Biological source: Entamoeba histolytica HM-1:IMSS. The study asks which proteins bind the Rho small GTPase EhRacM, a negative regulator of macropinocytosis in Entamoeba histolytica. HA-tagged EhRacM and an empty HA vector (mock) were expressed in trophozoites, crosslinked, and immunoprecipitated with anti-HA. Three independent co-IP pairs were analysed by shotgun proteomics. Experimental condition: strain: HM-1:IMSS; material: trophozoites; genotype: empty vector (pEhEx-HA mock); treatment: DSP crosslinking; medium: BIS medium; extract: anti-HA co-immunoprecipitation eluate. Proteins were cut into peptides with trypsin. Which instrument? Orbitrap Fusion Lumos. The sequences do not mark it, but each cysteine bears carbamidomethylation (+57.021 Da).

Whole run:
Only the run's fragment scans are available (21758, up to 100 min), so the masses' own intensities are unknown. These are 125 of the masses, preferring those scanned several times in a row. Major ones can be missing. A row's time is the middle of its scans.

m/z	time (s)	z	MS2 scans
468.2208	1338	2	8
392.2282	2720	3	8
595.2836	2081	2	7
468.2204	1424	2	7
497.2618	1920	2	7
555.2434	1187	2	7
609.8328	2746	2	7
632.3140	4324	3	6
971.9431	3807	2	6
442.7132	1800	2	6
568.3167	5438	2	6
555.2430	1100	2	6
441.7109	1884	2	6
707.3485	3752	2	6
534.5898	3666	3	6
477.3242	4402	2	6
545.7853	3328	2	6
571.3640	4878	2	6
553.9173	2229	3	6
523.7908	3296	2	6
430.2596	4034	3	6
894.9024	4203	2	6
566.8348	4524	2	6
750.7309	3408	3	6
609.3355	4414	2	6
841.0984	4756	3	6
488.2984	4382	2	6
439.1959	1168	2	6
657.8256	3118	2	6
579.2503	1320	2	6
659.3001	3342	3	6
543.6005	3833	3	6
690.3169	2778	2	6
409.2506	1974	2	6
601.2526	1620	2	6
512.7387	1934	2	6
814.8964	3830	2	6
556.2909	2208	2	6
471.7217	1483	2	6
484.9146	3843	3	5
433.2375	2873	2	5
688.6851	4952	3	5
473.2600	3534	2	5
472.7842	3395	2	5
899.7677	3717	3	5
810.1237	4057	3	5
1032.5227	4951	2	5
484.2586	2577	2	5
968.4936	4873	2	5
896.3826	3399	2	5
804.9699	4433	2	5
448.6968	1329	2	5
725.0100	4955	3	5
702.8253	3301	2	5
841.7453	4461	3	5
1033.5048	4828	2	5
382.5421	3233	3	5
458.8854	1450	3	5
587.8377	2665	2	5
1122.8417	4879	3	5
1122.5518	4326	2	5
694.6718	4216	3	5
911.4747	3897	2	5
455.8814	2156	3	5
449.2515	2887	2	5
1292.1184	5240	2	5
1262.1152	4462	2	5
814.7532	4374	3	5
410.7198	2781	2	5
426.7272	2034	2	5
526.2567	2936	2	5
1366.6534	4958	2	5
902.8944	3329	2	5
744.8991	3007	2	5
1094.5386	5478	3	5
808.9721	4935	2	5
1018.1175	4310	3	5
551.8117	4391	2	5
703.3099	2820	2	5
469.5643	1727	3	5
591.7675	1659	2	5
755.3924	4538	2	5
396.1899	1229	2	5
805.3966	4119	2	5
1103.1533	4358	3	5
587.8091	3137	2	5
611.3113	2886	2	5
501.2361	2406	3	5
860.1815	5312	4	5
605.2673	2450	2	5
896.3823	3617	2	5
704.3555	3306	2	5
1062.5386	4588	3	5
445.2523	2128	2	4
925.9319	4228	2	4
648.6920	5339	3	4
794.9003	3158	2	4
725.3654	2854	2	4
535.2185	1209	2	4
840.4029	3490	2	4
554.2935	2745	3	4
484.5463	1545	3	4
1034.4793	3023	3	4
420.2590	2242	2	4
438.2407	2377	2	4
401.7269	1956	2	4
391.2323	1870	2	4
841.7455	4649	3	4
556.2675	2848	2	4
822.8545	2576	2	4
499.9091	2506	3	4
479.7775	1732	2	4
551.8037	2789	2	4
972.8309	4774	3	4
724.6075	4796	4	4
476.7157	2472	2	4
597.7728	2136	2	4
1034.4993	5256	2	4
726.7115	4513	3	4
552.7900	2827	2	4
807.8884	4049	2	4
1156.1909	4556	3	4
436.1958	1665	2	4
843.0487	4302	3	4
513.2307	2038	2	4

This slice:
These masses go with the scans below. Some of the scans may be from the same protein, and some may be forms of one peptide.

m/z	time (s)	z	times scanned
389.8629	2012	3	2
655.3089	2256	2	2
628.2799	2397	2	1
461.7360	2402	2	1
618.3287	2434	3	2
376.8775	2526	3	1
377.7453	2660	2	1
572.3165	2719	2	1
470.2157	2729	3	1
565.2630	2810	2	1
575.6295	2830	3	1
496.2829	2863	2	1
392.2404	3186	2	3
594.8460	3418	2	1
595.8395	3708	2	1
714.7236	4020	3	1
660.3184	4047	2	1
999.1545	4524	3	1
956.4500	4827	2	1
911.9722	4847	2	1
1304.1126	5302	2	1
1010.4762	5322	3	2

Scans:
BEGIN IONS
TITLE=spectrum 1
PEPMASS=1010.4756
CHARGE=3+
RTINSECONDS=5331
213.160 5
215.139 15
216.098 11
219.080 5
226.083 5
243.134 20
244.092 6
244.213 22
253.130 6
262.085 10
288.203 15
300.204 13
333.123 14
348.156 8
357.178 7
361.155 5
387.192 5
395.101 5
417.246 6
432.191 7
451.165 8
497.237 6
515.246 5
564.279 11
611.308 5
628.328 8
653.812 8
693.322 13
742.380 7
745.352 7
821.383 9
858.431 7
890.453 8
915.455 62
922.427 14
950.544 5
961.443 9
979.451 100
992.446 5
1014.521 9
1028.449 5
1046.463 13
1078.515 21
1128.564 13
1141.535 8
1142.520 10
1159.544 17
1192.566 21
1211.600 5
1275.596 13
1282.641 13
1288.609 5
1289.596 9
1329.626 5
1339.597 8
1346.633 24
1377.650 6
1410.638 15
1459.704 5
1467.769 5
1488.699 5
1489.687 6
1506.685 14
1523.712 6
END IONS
Peptide: LENTGLDTSDLFAEIAM(ox)NVGTQEM(ox)ELR (99%)
What each peak is:
215.139	a2
216.098	int NT
219.080	int AM(ox)
226.083	int EN-H2O
243.134	b2
244.092	int EN
262.085	int M(ox)N
288.203	y2
333.123	int AM(ox)N
348.156	int FAE
357.178	b3
361.155	int M(ox)NV
417.246	y3
432.191	int AM(ox)NV
497.237	b5-H2O
515.246	b5
564.279	y4
611.308	b6-NH3
628.328	b6
693.322	y5
821.383	y6
858.431	y7-CH4SO
915.455	y8-CH4SO
922.427	y7
961.443	y8-H2O
979.451	y8
1014.521	y9-CH4SO
1028.449	b10-H2O
1046.463	b10
1078.515	y9
1128.564	y10-CH4SO
1141.535	b11-H2O
1142.520	b11-NH3
1159.544	b11
1192.566	y10
1275.596	y11-CH4SO
1288.609	b12-H2O
1289.596	b12-NH3
1339.597	y11
1346.633	y12-CH4SO
1377.650	b13
1410.638	y12
1488.699	b14-H2O
1489.687	b14-NH3
1506.685	b14
1523.712	y13

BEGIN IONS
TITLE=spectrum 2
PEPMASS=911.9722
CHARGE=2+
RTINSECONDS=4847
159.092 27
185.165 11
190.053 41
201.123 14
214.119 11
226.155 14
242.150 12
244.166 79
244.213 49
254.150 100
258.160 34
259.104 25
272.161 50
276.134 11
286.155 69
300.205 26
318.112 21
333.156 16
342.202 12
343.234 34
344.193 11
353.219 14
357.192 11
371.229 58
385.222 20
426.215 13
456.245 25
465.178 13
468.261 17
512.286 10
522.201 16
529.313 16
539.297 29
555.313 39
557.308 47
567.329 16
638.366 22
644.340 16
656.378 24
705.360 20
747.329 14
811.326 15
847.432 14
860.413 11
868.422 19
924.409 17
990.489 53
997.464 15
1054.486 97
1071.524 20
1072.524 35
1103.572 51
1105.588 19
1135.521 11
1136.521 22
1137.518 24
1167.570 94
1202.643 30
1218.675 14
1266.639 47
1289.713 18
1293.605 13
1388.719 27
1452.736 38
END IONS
Peptide: ASIVWVIGEYSQM(ox)VPK (99%)
What each peak is:
159.092	imm. W
201.123	int SI
226.155	y2-H2O
244.166	y2
254.150	b3-H2O
258.160	int VW-CO
272.161	b3
286.155	int VW
343.234	y3
353.219	b4-H2O
371.229	b4
385.222	int VWV
529.313	a5
539.297	b5-H2O
557.308	b5
638.366	b6-H2O
656.378	b6
705.360	y6
868.422	y7
990.489	y9-CH4SO
997.464	y8
1054.486	y9
1103.572	y10-CH4SO
1167.570	y10
1202.643	y11-CH4SO
1266.639	y11
1388.719	y12-CH4SO

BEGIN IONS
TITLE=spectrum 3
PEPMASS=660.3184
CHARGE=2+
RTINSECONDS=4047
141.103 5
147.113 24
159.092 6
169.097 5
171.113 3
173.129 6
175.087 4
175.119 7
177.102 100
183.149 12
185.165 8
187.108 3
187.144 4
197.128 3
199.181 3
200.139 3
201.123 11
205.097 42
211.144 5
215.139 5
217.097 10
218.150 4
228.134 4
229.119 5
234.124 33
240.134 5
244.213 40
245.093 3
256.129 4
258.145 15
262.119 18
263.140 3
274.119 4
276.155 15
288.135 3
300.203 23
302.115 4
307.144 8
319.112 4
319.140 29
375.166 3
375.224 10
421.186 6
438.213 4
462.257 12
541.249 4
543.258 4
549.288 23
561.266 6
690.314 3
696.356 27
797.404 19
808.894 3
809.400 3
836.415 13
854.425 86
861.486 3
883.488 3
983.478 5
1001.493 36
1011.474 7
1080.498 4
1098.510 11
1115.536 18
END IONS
Peptide: GFNFGTFSSVEK (99%)
What each peak is:
147.113	y1
169.097	int SV-H2O
177.102	a2
187.108	int SV
201.123	int VE-CO
205.097	b2
229.119	int VE
234.124	int FN-CO
258.145	y2-H2O
262.119	int FN
276.155	y2
302.115	b3-NH3
319.140	b3
375.224	y3
462.257	y4
549.288	y5
696.356	y6
797.404	y7
836.415	y8-H2O
854.425	y8
983.478	y9-H2O
1001.493	y9
1098.510	y10-NH3
1115.536	y10

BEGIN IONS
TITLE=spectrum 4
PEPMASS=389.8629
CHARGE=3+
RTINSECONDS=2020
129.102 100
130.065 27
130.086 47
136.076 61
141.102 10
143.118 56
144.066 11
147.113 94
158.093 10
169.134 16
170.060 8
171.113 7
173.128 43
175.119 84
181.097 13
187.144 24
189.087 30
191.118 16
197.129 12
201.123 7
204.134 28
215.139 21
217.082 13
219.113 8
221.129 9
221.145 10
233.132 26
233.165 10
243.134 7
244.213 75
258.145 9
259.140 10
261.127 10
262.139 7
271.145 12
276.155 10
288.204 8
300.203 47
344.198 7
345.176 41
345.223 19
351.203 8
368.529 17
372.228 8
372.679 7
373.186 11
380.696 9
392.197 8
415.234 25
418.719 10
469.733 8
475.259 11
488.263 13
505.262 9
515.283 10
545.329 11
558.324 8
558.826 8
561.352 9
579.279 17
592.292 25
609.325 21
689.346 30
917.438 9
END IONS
Peptide: M(ox)LFAPSDKDK (99%)
What each peak is:
129.102	y1-H2O
130.086	y1-NH3
147.113	y1
197.129	b2-CH4SO
233.132	a2
261.127	b2
262.139	y2
344.198	b3-CH4SO
345.176	y6²⁺
368.529	p-CH4SO³⁺
372.228	y3-H2O
380.696	y7²⁺
415.234	b4-CH4SO
505.262	y4
592.292	y5
689.346	y6

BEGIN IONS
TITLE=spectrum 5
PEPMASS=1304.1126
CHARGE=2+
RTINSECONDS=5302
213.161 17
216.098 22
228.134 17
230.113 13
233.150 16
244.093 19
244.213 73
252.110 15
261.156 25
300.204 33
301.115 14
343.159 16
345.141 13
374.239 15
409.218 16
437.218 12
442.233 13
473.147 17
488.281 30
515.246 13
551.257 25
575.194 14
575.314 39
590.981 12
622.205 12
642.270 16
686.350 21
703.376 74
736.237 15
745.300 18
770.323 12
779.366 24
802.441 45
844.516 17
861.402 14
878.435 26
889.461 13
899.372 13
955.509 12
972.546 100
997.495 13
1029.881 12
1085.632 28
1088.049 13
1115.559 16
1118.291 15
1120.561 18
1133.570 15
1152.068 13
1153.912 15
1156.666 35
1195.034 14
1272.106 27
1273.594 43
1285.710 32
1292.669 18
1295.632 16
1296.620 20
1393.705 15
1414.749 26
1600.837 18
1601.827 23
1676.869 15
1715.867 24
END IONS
Peptide: AVTNEDDFDWEEALGLVQSNLNK (99%)
What each peak is:
261.156	y2
345.141	int TNE
374.239	y3
488.281	y4
515.246	b5
575.314	y5
686.350	y6-NH3
703.376	y6
745.300	b7
802.441	y7
972.546	y9
1085.632	y10
1156.666	y11
1285.710	y12
1414.749	y13
1600.837	y14
1601.827	y14 13C
1715.867	y15

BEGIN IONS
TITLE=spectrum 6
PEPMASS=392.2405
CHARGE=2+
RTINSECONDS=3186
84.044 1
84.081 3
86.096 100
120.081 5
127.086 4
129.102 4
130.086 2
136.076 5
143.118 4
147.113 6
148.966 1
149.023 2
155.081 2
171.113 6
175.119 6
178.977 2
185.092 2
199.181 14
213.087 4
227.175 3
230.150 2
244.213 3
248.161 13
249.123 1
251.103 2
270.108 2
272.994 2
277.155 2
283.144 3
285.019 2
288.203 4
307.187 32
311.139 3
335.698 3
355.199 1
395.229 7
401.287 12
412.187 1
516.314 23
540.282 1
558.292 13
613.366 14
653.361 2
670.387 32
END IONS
Peptide: LGPDILR (99%)
What each peak is:
86.096	imm. L/I
127.086	int GP-CO
143.118	a2
155.081	int GP
171.113	b2
175.119	y1
185.092	int PD-CO
199.181	int IL-CO
213.087	int PD
227.175	int IL
270.108	int GPD
288.203	y2
307.187	y5²⁺
335.698	y6²⁺
401.287	y3
516.314	y4
613.366	y5
653.361	y6-NH3
670.387	y6

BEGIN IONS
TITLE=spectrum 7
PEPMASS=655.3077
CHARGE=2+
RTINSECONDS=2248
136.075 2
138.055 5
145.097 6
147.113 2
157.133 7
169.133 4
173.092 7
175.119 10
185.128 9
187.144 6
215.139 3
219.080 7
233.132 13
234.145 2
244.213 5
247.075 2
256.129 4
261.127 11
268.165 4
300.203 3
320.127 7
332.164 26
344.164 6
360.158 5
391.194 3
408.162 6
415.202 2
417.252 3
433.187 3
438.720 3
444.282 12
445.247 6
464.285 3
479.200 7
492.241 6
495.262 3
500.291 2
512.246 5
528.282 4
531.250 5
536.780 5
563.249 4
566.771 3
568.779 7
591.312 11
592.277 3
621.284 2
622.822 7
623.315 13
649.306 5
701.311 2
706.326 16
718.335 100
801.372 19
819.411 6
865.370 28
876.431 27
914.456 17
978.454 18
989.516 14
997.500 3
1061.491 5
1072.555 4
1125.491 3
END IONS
Peptide: LAM(ox)IM(ox)PETSER (99%)
What each peak is:
157.133	a2
175.119	y1
185.128	b2
219.080	int AM(ox)
233.132	int M(ox)I-CO
261.127	int M(ox)I
268.165	b3-CH4SO
332.164	b3
391.194	y3
408.162	int M(ox)IM(ox)
417.252	a4
433.187	y7²⁺
445.247	b4
479.200	int AM(ox)IM(ox)
492.241	y4
528.282	b5-CH4SO
531.250	y9-CH4SO²⁺
563.249	y9²⁺
592.277	b5
621.284	y5
623.315	p-CH4SO²⁺
701.311	y6-NH3
718.335	y6
801.372	y7-CH4SO
865.370	y7
914.456	y8-CH4SO
978.454	y8
1061.491	y9-CH4SO
1125.491	y9

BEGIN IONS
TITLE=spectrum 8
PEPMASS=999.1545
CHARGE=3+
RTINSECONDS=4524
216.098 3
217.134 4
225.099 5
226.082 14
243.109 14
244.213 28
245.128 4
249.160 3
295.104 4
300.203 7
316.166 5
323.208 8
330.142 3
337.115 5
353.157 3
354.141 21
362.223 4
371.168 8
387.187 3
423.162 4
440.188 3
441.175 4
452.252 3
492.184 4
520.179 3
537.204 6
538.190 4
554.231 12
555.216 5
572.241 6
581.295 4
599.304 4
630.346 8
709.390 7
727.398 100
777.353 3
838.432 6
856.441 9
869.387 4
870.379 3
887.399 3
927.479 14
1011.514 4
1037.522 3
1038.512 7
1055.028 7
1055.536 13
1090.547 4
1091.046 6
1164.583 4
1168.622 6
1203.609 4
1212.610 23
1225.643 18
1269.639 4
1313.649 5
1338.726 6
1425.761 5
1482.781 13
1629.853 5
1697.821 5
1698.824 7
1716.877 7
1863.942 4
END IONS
Peptide: QNQSNPFASGTFSFGSLGLQAEPPKEEK (99%)
What each peak is:
216.098	int QS
217.134	int PF-CO
225.099	b2-H2O
226.082	b2-NH3
243.109	b2
245.128	int PF
316.166	int PFA
323.208	int PPK
330.142	int NQS
353.157	b3-H2O
354.141	b3-NH3
371.168	b3
387.187	y3-H2O
440.188	b4-H2O
441.175	b4-NH3
452.252	int EPPK
554.231	b5-H2O
555.216	b5-NH3
572.241	b5
581.295	int PPKEE
630.346	y5
709.390	y6-H2O
727.398	y6
838.432	y7-H2O
856.441	y7
869.387	b8-H2O
870.379	b8-NH3
887.399	b8
927.479	y8
1011.514	y19²⁺
1037.522	y9-H2O
1038.512	y9-NH3
1055.028	y20²⁺
1055.536	y9
1090.547	y21²⁺
1091.046	y21²⁺ 13C
1168.622	y10
1203.609	y23-H2O²⁺
1212.610	y23²⁺
1225.643	y11
1269.639	y24²⁺
1338.726	y12
1425.761	y13
1482.781	y14
1629.853	y15
1716.877	y16
1863.942	y17

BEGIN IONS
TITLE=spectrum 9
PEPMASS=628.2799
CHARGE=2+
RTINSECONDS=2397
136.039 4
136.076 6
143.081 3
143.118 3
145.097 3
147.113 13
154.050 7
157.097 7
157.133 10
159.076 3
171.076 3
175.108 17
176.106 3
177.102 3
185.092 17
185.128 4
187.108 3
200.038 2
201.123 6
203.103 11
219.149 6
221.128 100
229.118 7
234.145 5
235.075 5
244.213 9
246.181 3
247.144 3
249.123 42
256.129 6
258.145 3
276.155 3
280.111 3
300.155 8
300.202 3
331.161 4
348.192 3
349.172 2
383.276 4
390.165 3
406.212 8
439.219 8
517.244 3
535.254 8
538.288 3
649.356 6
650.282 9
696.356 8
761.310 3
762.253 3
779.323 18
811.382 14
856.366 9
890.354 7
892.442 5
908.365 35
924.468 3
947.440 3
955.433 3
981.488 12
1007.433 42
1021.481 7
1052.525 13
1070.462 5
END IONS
Peptide: TFVEEDECVK (99%)
What each peak is:
147.113	y1
201.123	int VE-CO
219.149	int FV-CO
221.128	a2
229.118	int VE
246.181	y2
247.144	int FV
249.123	b2
348.192	b3
390.165	y6²⁺
406.212	y3
517.244	y4-H2O
535.254	y4
650.282	y5
761.310	y6-H2O
779.323	y6
890.354	y7-H2O
908.365	y7
1007.433	y8
Apparently also in the isolation window: TTAGIDGTVYEK/2 at m/z 627.81, with b2 203.103, y2 276.155, b4 331.161, y3 439.219, y4 538.288, y6 696.356, y7 811.382, y8 924.468, y9 981.488, y10 1052.525

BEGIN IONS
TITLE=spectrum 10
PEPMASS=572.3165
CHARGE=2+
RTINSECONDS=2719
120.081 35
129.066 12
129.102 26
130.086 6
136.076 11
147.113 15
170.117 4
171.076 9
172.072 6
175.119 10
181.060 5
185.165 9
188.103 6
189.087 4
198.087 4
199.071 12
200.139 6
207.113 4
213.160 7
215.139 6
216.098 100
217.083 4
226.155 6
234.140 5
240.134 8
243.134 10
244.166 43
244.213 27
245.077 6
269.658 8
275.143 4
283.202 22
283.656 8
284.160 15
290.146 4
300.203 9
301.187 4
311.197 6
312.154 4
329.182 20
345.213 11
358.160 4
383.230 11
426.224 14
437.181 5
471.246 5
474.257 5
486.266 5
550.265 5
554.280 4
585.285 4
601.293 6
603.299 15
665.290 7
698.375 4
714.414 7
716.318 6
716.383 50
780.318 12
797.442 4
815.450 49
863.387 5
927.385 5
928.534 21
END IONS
Peptide: TNIVIEETPK (99%)
What each peak is:
129.102	y1-H2O
130.086	y1-NH3
147.113	y1
185.165	int IV-CO
188.103	a2
198.087	b2-H2O
199.071	b2-NH3
213.160	int IV
215.139	int IE-CO
216.098	b2
226.155	y2-H2O
243.134	int IE
244.166	y2
301.187	a3
312.154	b3-NH3
329.182	b3
345.213	y3
471.246	int VIEE
474.257	y4
585.285	y5-H2O
603.299	y5
698.375	y6-H2O
716.383	y6
797.442	y7-H2O
815.450	y7
928.534	y8

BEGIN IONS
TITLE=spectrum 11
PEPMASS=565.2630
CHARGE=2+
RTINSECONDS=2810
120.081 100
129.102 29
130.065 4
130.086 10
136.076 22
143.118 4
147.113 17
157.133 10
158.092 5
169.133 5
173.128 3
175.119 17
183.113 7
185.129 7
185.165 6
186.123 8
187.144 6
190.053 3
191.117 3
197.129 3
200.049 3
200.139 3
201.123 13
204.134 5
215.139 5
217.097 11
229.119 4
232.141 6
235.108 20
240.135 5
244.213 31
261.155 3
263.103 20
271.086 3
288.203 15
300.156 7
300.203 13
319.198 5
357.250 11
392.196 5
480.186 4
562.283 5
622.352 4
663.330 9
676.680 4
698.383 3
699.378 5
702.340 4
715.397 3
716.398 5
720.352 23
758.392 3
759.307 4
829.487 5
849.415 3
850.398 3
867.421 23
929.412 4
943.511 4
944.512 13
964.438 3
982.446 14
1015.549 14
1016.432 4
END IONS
Peptide: FDFGTNETAK (99%)
What each peak is:
120.081	imm. F
129.102	y1-H2O
130.086	y1-NH3
147.113	y1
200.139	y2-H2O
201.123	y2-NH3
235.108	a2
263.103	b2
319.198	y3
562.283	y5
663.330	y6
702.340	y7-H2O
720.352	y7
849.415	y8-H2O
850.398	y8-NH3
867.421	y8
964.438	y9-H2O
982.446	y9

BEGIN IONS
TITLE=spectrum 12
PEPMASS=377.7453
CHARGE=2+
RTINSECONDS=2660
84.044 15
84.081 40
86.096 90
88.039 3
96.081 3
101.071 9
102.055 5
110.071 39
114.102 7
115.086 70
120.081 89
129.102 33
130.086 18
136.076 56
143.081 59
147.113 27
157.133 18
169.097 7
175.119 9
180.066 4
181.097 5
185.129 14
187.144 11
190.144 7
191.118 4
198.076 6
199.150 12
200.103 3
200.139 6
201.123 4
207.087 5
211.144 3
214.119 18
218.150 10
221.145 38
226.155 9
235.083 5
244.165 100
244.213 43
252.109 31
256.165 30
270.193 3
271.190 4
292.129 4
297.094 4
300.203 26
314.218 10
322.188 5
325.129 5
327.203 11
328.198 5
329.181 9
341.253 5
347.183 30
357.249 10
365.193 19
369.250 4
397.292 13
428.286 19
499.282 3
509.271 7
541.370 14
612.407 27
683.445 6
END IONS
Peptide: AAALAIPK (99%)
What each peak is:
84.081	imm. K-NH3
86.096	imm. L/I
115.086	a2
129.102	y1-H2O
130.086	y1-NH3
143.081	b2
147.113	y1
214.119	b3
226.155	y2-H2O
244.165	y2
256.165	int AAL
271.190	y5²⁺
327.203	b4
357.249	y3
369.250	int ALAI
428.286	y4
541.370	y5
612.407	y6
683.445	y7

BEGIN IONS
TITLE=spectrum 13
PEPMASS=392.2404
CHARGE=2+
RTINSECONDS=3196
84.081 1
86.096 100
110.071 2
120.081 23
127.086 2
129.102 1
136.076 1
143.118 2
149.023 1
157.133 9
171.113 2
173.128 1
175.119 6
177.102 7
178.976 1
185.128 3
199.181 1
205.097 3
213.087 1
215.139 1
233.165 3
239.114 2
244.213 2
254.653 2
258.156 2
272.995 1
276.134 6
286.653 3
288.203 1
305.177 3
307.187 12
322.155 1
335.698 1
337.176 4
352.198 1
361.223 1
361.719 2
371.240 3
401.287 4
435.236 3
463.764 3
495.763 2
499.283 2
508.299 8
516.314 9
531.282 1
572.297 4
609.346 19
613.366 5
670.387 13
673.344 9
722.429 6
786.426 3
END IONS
The same precursor as scan 6 and at about the same time. Recurring here: that scan's y1, y2, y3, y4, y5, y5²⁺, y6 and y6²⁺.
Peptide: LGPDILR (99%)
What each peak is:
86.096	imm. L/I
143.118	a2
171.113	b2
175.119	y1
213.087	int PD
288.203	y2
307.187	y5²⁺
335.698	y6²⁺
401.287	y3
499.283	y4-NH3
516.314	y4
613.366	y5
670.387	y6
Apparently also in the isolation window: IAGFITHLM(ox)R/3 at m/z 392.22, with b2 185.128, y2 322.155, y3 435.236, y4 572.297, y5 673.344, y6 786.426

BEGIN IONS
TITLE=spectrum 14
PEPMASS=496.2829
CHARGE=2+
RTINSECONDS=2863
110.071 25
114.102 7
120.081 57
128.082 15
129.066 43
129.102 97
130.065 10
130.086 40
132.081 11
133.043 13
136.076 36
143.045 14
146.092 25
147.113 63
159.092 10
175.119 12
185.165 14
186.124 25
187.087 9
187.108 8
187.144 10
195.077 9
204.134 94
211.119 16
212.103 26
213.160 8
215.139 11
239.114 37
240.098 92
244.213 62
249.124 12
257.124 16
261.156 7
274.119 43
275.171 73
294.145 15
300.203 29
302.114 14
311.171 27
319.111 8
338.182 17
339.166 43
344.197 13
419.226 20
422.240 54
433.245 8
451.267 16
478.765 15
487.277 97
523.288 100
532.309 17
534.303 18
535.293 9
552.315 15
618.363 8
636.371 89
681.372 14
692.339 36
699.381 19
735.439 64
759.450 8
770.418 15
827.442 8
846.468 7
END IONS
Peptide: QQVLTFAGK (99%)
What each peak is:
120.081	imm. F
129.066	int AG
129.102	y1-H2O
130.086	y1-NH3
147.113	y1
185.165	int VL-CO
186.124	y2-H2O
187.108	y2-NH3
187.144	int LT-CO
204.134	y2
213.160	int VL
215.139	int LT
239.114	b2-H2O
240.098	b2-NH3
249.124	int TF
257.124	b2
275.171	y3
338.182	b3-H2O
339.166	b3-NH3
422.240	y4
433.245	int LTFA
451.267	b4-H2O
487.277	p-H2O²⁺
523.288	y5
552.315	b5-H2O
618.363	y6-H2O
636.371	y6
699.381	b6-H2O
735.439	y7
770.418	b7-H2O
827.442	b8-H2O
846.468	y8-NH3

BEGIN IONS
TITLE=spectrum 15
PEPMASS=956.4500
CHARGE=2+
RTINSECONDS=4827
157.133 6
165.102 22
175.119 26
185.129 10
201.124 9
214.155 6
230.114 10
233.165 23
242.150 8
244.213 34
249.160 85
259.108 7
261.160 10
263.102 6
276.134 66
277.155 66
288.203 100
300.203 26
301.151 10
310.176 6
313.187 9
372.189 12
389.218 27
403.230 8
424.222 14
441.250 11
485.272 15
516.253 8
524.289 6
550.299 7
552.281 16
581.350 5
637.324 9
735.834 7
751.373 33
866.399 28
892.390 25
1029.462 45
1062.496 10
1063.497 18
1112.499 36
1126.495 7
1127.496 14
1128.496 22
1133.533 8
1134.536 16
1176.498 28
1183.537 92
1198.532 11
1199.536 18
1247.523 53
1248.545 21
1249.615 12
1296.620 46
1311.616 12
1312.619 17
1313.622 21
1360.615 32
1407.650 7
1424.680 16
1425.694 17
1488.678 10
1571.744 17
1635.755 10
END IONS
Peptide: YIFQLAM(ox)YDNSFDIR (99%)
What each peak is:
157.133	int LA-CO
175.119	y1
185.129	int LA
214.155	int QL-CO
233.165	int IF-CO
242.150	int QL
249.160	a2
261.160	int IF
263.102	int FD
276.134	int FQ
277.155	b2
288.203	y2
313.187	int QLA
389.218	int IFQ
403.230	y3
424.222	b3
524.289	a4
550.299	y4
552.281	b4
637.324	y5
735.834	y12-H2O²⁺
751.373	y6
866.399	y7
1029.462	y8
1112.499	y9-CH4SO
1176.498	y9
1183.537	y10-CH4SO
1296.620	y11-CH4SO
1360.615	y11
1424.680	y12-CH4SO
1425.694	y12-CH4SO 13C
1488.678	y12
1571.744	y13-CH4SO
1635.755	y13

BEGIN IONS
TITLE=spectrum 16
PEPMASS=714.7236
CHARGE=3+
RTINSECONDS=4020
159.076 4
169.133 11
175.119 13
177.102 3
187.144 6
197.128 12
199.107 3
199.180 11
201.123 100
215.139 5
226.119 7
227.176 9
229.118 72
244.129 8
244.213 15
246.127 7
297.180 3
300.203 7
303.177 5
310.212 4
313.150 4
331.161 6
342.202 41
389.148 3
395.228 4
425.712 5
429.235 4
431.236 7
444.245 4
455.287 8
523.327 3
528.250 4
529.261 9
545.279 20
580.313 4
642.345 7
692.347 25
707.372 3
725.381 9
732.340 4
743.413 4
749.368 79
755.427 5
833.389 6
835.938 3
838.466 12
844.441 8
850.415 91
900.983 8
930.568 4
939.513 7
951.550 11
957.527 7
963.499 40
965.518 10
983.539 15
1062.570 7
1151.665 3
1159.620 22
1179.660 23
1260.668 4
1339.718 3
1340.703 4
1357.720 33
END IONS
Peptide: DILLSDKPTPVITGFNQQR (99%)
What each peak is:
159.076	int TG
169.133	int PV-CO
175.119	y1
187.144	int IT-CO
197.128	int PV
199.107	int PT
199.180	int IL-CO
201.123	a2
215.139	int IT
227.176	int IL
229.118	b2
244.129	int DK
303.177	y2
310.212	int PVI
313.150	int SDK-H2O
331.161	int SDK
342.202	b3
395.228	int PTPV
425.712	y7²⁺
429.235	int LLSD
431.236	y3
444.245	int LSDK
455.287	b4
528.250	y4-NH3
545.279	y4
580.313	y10²⁺
692.347	y5
732.340	y6-NH3
743.413	y13²⁺
749.368	y6
833.389	y7-NH3
844.441	y15²⁺
850.415	y7
900.983	y16²⁺
957.527	y17²⁺
963.499	y8
983.539	b9
1062.570	y9
1151.665	a11
1159.620	y10
1179.660	b11
1260.668	y11
1339.718	y12-H2O
1340.703	y12-NH3
1357.720	y12

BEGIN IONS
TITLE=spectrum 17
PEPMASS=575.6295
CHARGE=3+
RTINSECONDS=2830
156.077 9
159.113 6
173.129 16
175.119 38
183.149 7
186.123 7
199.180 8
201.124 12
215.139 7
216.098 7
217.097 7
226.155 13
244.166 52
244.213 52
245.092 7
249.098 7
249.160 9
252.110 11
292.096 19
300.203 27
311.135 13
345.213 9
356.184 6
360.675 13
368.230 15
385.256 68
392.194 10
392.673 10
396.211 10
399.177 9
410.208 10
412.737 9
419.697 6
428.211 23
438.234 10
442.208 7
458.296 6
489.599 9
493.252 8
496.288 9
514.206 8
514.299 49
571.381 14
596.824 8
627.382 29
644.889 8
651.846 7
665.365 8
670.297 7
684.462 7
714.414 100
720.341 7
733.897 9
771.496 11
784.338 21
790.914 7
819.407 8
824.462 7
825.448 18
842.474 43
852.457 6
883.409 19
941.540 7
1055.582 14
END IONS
Peptide: SGM(ox)LQHNVQSIEPLR (99%)
What each peak is:
173.129	int SI-CO
175.119	y1
201.124	int SI
216.098	int QS
252.110	int HN
292.096	b3
368.230	y3-NH3
385.256	y3
392.673	b7²⁺
412.737	y7-H2O²⁺
442.208	b8²⁺
493.252	int LQHN
496.288	y4-H2O
514.299	y4
596.824	y10²⁺
627.382	y5
651.846	y11-H2O²⁺
670.297	b6
714.414	y6
720.341	b7-CH4SO
784.338	b7
790.914	y13²⁺
819.407	b8-CH4SO
824.462	y7-H2O
825.448	y7-NH3
842.474	y7
883.409	b8
941.540	y8
1055.582	y9

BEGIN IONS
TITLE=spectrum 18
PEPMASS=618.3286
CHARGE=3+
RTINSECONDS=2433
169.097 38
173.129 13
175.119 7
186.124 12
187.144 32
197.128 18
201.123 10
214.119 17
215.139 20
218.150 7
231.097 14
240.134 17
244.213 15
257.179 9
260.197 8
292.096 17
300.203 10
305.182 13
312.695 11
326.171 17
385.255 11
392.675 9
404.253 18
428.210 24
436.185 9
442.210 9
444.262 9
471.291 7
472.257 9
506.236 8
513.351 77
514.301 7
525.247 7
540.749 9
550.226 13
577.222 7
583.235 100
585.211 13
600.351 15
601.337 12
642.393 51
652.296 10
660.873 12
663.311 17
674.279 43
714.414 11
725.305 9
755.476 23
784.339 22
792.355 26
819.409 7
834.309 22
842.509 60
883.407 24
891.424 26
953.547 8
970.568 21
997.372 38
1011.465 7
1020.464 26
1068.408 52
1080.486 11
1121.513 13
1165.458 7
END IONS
Compared with scan 17, the neutral mass is about 128.10 Da heavier. The peaks in common include scan 17's b3, b7, b7²⁺, b8 and b8²⁺. Shifted by that mass: scan 17's y3 to 513.351 (y4 here), y4 to 642.393 (y5 here), y5 to 755.476 (y6 here), y6 to 842.509 (y7 here), y7 to 970.568 (y8 here).
Peptide: SGM(ox)LQHNVQSIEPLRK (99%)
What each peak is:
257.179	y4²⁺
292.096	b3
312.695	y5-H2O²⁺
392.675	b7²⁺
442.210	b8²⁺
506.236	b9²⁺
513.351	y4
540.749	b10-H2O²⁺
642.393	y5
660.873	y11²⁺
755.476	y6
784.339	b7
819.409	b8-CH4SO
842.509	y7
883.407	b8
953.547	y8-NH3
970.568	y8
1011.465	b9
1080.486	b10-H2O
Apparently also in the isolation window: ITEVELNCEK/2 at m/z 617.80, with b2 215.139, y3 436.185, y4 550.226, y5 663.311, y6 792.355, y7 891.424, y8 1020.464, y9 1121.513

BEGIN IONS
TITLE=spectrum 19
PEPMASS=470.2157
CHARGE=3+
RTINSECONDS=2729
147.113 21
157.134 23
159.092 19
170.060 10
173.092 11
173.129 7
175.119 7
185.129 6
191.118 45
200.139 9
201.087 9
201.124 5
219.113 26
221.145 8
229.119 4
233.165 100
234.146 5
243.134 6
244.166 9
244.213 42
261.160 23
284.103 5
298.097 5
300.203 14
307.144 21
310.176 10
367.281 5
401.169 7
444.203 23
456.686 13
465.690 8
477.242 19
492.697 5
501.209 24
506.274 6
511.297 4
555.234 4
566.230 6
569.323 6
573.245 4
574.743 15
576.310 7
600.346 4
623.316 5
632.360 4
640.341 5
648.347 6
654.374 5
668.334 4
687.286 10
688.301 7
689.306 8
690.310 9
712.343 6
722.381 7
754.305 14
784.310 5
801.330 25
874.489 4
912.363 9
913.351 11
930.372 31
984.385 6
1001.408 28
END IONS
Peptide: FLFAENNEHCK (99%)
What each peak is:
147.113	y1
173.092	int AE-CO
191.118	int FA-CO
201.087	int AE
219.113	int FA
233.165	a2
261.160	b2
298.097	int HC
307.144	y2
401.169	y6²⁺
444.203	y3
456.686	y7-H2O²⁺
465.690	y7²⁺
492.697	y8-NH3²⁺
501.209	y8²⁺
555.234	y4-H2O
566.230	y9-NH3²⁺
573.245	y4
574.743	y9²⁺
687.286	y5
784.310	y6-NH3
801.330	y6
912.363	y7-H2O
913.351	y7-NH3
930.372	y7
984.385	y8-NH3
1001.408	y8
Apparently also in the isolation window: GSIHEVVLVGGSTR/3 at m/z 470.93, with y1 175.119, y5 477.242, y6 576.310, b6 623.316, b7 722.381

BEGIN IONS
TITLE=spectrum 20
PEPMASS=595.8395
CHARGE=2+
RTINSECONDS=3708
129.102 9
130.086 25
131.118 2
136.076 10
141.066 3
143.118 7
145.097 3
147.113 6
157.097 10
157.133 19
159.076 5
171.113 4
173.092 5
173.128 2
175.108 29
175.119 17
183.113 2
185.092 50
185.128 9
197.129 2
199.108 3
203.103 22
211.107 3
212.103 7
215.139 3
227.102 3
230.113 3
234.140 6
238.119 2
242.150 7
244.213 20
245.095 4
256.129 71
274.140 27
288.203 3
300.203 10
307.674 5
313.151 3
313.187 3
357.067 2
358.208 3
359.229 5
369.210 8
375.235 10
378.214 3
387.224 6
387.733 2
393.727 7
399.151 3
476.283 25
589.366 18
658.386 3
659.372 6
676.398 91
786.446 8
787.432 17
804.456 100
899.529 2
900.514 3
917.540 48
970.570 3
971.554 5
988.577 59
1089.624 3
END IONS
Peptide: TTALQSITSLR (99%)
What each peak is:
145.097	int TA-CO
157.133	int AL-CO
173.092	int TA
175.108	a2
175.119	y1
185.092	b2-H2O
185.128	int AL
197.129	int IT-H2O
203.103	b2
215.139	int IT
242.150	int LQ
256.129	b3-H2O
274.140	b3
288.203	y2
313.187	int ALQ
358.208	y3-NH3
359.229	a4
369.210	b4-H2O
375.235	y3
387.224	b4
393.727	y7-H2O²⁺
476.283	y4
589.366	y5
658.386	y6-H2O
659.372	y6-NH3
676.398	y6
786.446	y7-H2O
787.432	y7-NH3
804.456	y7
899.529	y8-H2O
900.514	y8-NH3
917.540	y8
970.570	y9-H2O
971.554	y9-NH3
988.577	y9
1089.624	y10

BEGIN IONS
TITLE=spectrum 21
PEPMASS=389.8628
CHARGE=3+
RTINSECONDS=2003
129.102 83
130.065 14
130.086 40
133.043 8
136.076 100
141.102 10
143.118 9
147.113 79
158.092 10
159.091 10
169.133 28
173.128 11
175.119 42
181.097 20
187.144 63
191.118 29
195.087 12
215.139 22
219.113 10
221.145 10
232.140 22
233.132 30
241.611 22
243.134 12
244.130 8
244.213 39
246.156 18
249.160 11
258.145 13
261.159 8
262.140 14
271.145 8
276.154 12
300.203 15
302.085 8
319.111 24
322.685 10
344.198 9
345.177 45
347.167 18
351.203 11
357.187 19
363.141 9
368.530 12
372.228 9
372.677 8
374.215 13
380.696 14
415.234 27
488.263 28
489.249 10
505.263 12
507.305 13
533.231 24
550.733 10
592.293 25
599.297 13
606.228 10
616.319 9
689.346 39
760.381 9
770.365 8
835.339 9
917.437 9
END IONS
The same precursor as scan 4 and at about the same time. Shared peaks include scan 4's y1, y2, y4, y5, y6, y6²⁺ and y7²⁺.
Peptide: M(ox)LFAPSDKDK (99%)
What each peak is:
129.102	y1-H2O
130.086	y1-NH3
147.113	y1
233.132	a2
244.130	y2-H2O
262.140	y2
344.198	b3-CH4SO
345.177	y6²⁺
368.530	p-CH4SO³⁺
372.228	y3-H2O
380.696	y7²⁺
415.234	b4-CH4SO
505.263	y4
592.293	y5
689.346	y6
760.381	y7

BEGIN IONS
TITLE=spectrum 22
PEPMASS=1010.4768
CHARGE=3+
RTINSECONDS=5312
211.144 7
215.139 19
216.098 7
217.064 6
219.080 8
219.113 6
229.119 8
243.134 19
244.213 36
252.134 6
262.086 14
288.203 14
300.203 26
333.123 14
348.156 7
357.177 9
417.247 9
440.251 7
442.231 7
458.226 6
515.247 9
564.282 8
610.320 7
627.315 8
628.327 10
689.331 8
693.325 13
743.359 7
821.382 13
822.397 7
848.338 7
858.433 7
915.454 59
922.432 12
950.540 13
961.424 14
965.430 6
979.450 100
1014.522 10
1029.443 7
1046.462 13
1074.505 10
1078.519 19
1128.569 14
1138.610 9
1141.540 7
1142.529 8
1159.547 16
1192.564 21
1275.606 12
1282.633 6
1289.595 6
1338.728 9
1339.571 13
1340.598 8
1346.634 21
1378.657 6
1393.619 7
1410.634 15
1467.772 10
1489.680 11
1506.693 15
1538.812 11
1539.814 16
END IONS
The same precursor as scan 1 and at about the same time. The peaks in common include that scan's y4, y5, y6, y7, y8, y9, y10 and y12.
Peptide: LENTGLDTSDLFAEIAM(ox)NVGTQEM(ox)ELR (99%)
What each peak is:
215.139	a2
216.098	int NT
219.080	int AM(ox)
219.113	int FA
229.119	int LD
243.134	b2
262.086	int M(ox)N
288.203	y2
333.123	int AM(ox)N
348.156	int FAE
357.177	b3
417.247	y3
458.226	b4
515.247	b5
564.282	y4
610.320	b6-H2O
628.327	b6
693.325	y5
743.359	b7
821.382	y6
858.433	y7-CH4SO
915.454	y8-CH4SO
922.432	y7
979.450	y8
1014.522	y9-CH4SO
1029.443	b10-NH3
1046.462	b10
1078.519	y9
1128.569	y10-CH4SO
1141.540	b11-H2O
1142.529	b11-NH3
1159.547	b11
1192.564	y10
1275.606	y11-CH4SO
1289.595	b12-NH3
1346.634	y12-CH4SO
1393.619	y12-NH3
1410.634	y12
1489.680	b14-NH3
1506.693	b14
Apparently also in the isolation window: IPATVAETVSTPLLGFFEK/2 at m/z 1010.55, with b2 211.144, y5 627.315, y8 950.540, y10 1138.610, y12 1338.728, y13 1467.772, y14 1538.812

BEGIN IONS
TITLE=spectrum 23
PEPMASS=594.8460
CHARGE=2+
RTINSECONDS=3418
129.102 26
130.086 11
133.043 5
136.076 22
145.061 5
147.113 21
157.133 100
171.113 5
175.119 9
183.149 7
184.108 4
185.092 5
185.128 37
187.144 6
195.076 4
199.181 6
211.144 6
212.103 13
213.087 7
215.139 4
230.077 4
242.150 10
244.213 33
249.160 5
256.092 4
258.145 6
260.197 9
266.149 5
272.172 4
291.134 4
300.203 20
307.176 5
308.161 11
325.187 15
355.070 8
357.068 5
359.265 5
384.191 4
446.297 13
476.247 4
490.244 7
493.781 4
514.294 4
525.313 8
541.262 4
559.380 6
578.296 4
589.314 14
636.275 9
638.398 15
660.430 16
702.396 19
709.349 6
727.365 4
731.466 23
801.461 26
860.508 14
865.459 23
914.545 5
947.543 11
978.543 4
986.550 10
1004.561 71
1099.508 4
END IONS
Peptide: ALGSEATLSVIK (99%)
What each peak is:
129.102	y1-H2O
130.086	y1-NH3
145.061	int GS
147.113	y1
157.133	a2
171.113	int LG
185.128	b2
187.144	int TL-CO
215.139	int TL
242.150	b3
258.145	int LGS
260.197	y2
359.265	y3
446.297	y4
493.781	y10-H2O²⁺
559.380	y5
660.430	y6
731.466	y7
860.508	y8
947.543	y9
986.550	y10-H2O
1004.561	y10
Apparently also in the isolation window: NPLYIVAM(ox)PR/2 at m/z 595.32, with y1 175.119, b2 212.103, y2 272.172, b3 325.187, y4 490.244, y5 589.314, y6 702.396, y7 865.459, y8 978.543

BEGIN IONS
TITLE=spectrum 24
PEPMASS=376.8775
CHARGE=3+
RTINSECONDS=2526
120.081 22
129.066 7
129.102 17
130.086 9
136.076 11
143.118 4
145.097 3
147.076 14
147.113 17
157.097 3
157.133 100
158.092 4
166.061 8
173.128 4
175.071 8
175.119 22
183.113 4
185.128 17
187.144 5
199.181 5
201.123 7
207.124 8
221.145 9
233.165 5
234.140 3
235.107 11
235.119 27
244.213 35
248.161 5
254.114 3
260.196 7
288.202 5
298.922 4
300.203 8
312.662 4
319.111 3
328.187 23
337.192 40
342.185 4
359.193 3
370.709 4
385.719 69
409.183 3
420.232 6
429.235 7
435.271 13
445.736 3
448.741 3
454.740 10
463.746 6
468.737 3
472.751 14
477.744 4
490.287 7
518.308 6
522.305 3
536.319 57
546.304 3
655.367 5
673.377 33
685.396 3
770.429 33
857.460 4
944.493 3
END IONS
Peptide: ALSSPHTFIR (99%)
What each peak is:
120.081	imm. F
147.076	int SS-CO
157.133	a2
158.092	y1-NH3
173.128	int LS-CO
175.071	int SS
175.119	y1
183.113	int LS-H2O
185.128	b2
201.123	int LS
207.124	int PH-CO
235.119	int PH
288.202	y2
328.187	y5-H2O²⁺
337.192	y5²⁺
359.193	b4
385.719	y6²⁺
409.183	int SSPH
420.232	y7-H2O²⁺
429.235	y7²⁺
435.271	y3
463.746	y8-H2O²⁺
472.751	y8²⁺
518.308	y4-H2O
536.319	y4
655.367	y5-H2O
673.377	y5
770.429	y6
857.460	y7
944.493	y8

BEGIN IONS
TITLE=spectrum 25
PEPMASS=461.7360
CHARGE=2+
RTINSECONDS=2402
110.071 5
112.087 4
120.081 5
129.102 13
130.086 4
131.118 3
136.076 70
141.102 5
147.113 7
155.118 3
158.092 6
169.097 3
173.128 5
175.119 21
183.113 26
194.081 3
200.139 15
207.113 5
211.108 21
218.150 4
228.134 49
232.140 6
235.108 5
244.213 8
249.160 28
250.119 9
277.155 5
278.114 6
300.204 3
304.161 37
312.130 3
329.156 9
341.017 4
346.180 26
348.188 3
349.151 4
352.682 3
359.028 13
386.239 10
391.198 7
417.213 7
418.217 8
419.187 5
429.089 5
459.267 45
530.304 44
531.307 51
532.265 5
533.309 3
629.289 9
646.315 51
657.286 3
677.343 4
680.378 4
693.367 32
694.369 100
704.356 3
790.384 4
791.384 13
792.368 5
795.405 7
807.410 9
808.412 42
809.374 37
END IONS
Peptide: IYNLDER (99%)
What each peak is:
112.087	imm. R-NH3
136.076	imm. Y
158.092	y1-NH3
175.119	y1
249.160	a2
277.155	b2
304.161	y2
391.198	b3
419.187	y3
629.289	y5-NH3
646.315	y5
809.374	y6
Apparently also in the isolation window: LNYALNGR/2 at m/z 460.75, with b2 228.134, y2 232.140, y3 346.180, y4 459.267, y5 530.304, y6 693.367, y7 807.410

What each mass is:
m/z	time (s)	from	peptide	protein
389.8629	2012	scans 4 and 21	M(ox)LFAPSDKDK	Adapter-related protein complex 3 (AP-3) subunit, putative (B1N424)
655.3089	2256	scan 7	LAM(ox)IM(ox)PETSER	Adapter-related protein complex 3 (AP-3) subunit, putative (B1N424)
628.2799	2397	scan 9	TFVEEDECVK	Adapter-related protein complex 3 (AP-3) subunit, putative (B1N424)
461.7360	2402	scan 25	IYNLDER	Adapter-related protein complex 3 (AP-3) subunit, putative (B1N424)
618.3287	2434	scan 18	SGM(ox)LQHNVQSIEPLRK	Adapter-related protein complex 3 (AP-3) subunit, putative (B1N424)
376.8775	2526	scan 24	ALSSPHTFIR	Adapter-related protein complex 3 (AP-3) subunit, putative (B1N424)
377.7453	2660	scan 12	AAALAIPK	Adapter-related protein complex 3 (AP-3) subunit, putative (B1N424)
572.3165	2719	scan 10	TNIVIEETPK	Adapter-related protein complex 3 (AP-3) subunit, putative (B1N424)
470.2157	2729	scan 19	FLFAENNEHCK	Adapter-related protein complex 3 (AP-3) subunit, putative (B1N424)
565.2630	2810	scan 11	FDFGTNETAK	Uncharacterized protein (C4M1L6)
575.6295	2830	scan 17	SGM(ox)LQHNVQSIEPLR	Adapter-related protein complex 3 (AP-3) subunit, putative (B1N424)
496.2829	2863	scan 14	QQVLTFAGK	Adapter-related protein complex 3 (AP-3) subunit, putative (B1N424)
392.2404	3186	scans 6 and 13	LGPDILR	Adapter-related protein complex 3 (AP-3) subunit, putative (B1N424)
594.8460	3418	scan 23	ALGSEATLSVIK	Uncharacterized protein (C4M1L6)
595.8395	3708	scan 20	TTALQSITSLR	Adapter-related protein complex 3 (AP-3) subunit, putative (B1N424)
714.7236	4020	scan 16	DILLSDKPTPVITGFNQQR	Adapter-related protein complex 3 (AP-3) subunit, putative (B1N424)
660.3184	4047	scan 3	GFNFGTFSSVEK	Uncharacterized protein (C4M1L6)
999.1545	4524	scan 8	QNQSNPFASGTFSFGSLGLQAEPPKEEK	Uncharacterized protein (C4M1L6)
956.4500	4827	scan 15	YIFQLAM(ox)YDNSFDIR	Adapter-related protein complex 3 (AP-3) subunit, putative (B1N424)
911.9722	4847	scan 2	ASIVWVIGEYSQM(ox)VPK	Adapter-related protein complex 3 (AP-3) subunit, putative (B1N424)
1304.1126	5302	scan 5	AVTNEDDFDWEEALGLVQSNLNK	Adapter-related protein complex 3 (AP-3) subunit, putative (B1N424)
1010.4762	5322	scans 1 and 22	LENTGLDTSDLFAEIAM(ox)NVGTQEM(ox)ELR	Adapter-related protein complex 3 (AP-3) subunit, putative (B1N424)

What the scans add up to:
- Scans 1, 2, 4, 5, 6, 7, 9, 10, 12, 13, 14, 15, 16, 17, 18, 19, 20, 21, 22, 24 and 25: 18 peptides of Adapter-related protein complex 3 (AP-3) subunit, putative (EHI_083430, B1N424). These scans cover residues 30-55, 65-91, 119-139, 165-179, 404-414, 476-498, 503-521, 536-550, 559-569, 577-595, 632-641 and 719-741 of its 855 residues.
- Scans 3, 8, 11 and 23: 4 peptides of Uncharacterized protein (EHI_085060, C4M1L6). These scans cover residues 202-229, 304-313, 331-342 and 595-606 of its 685 residues.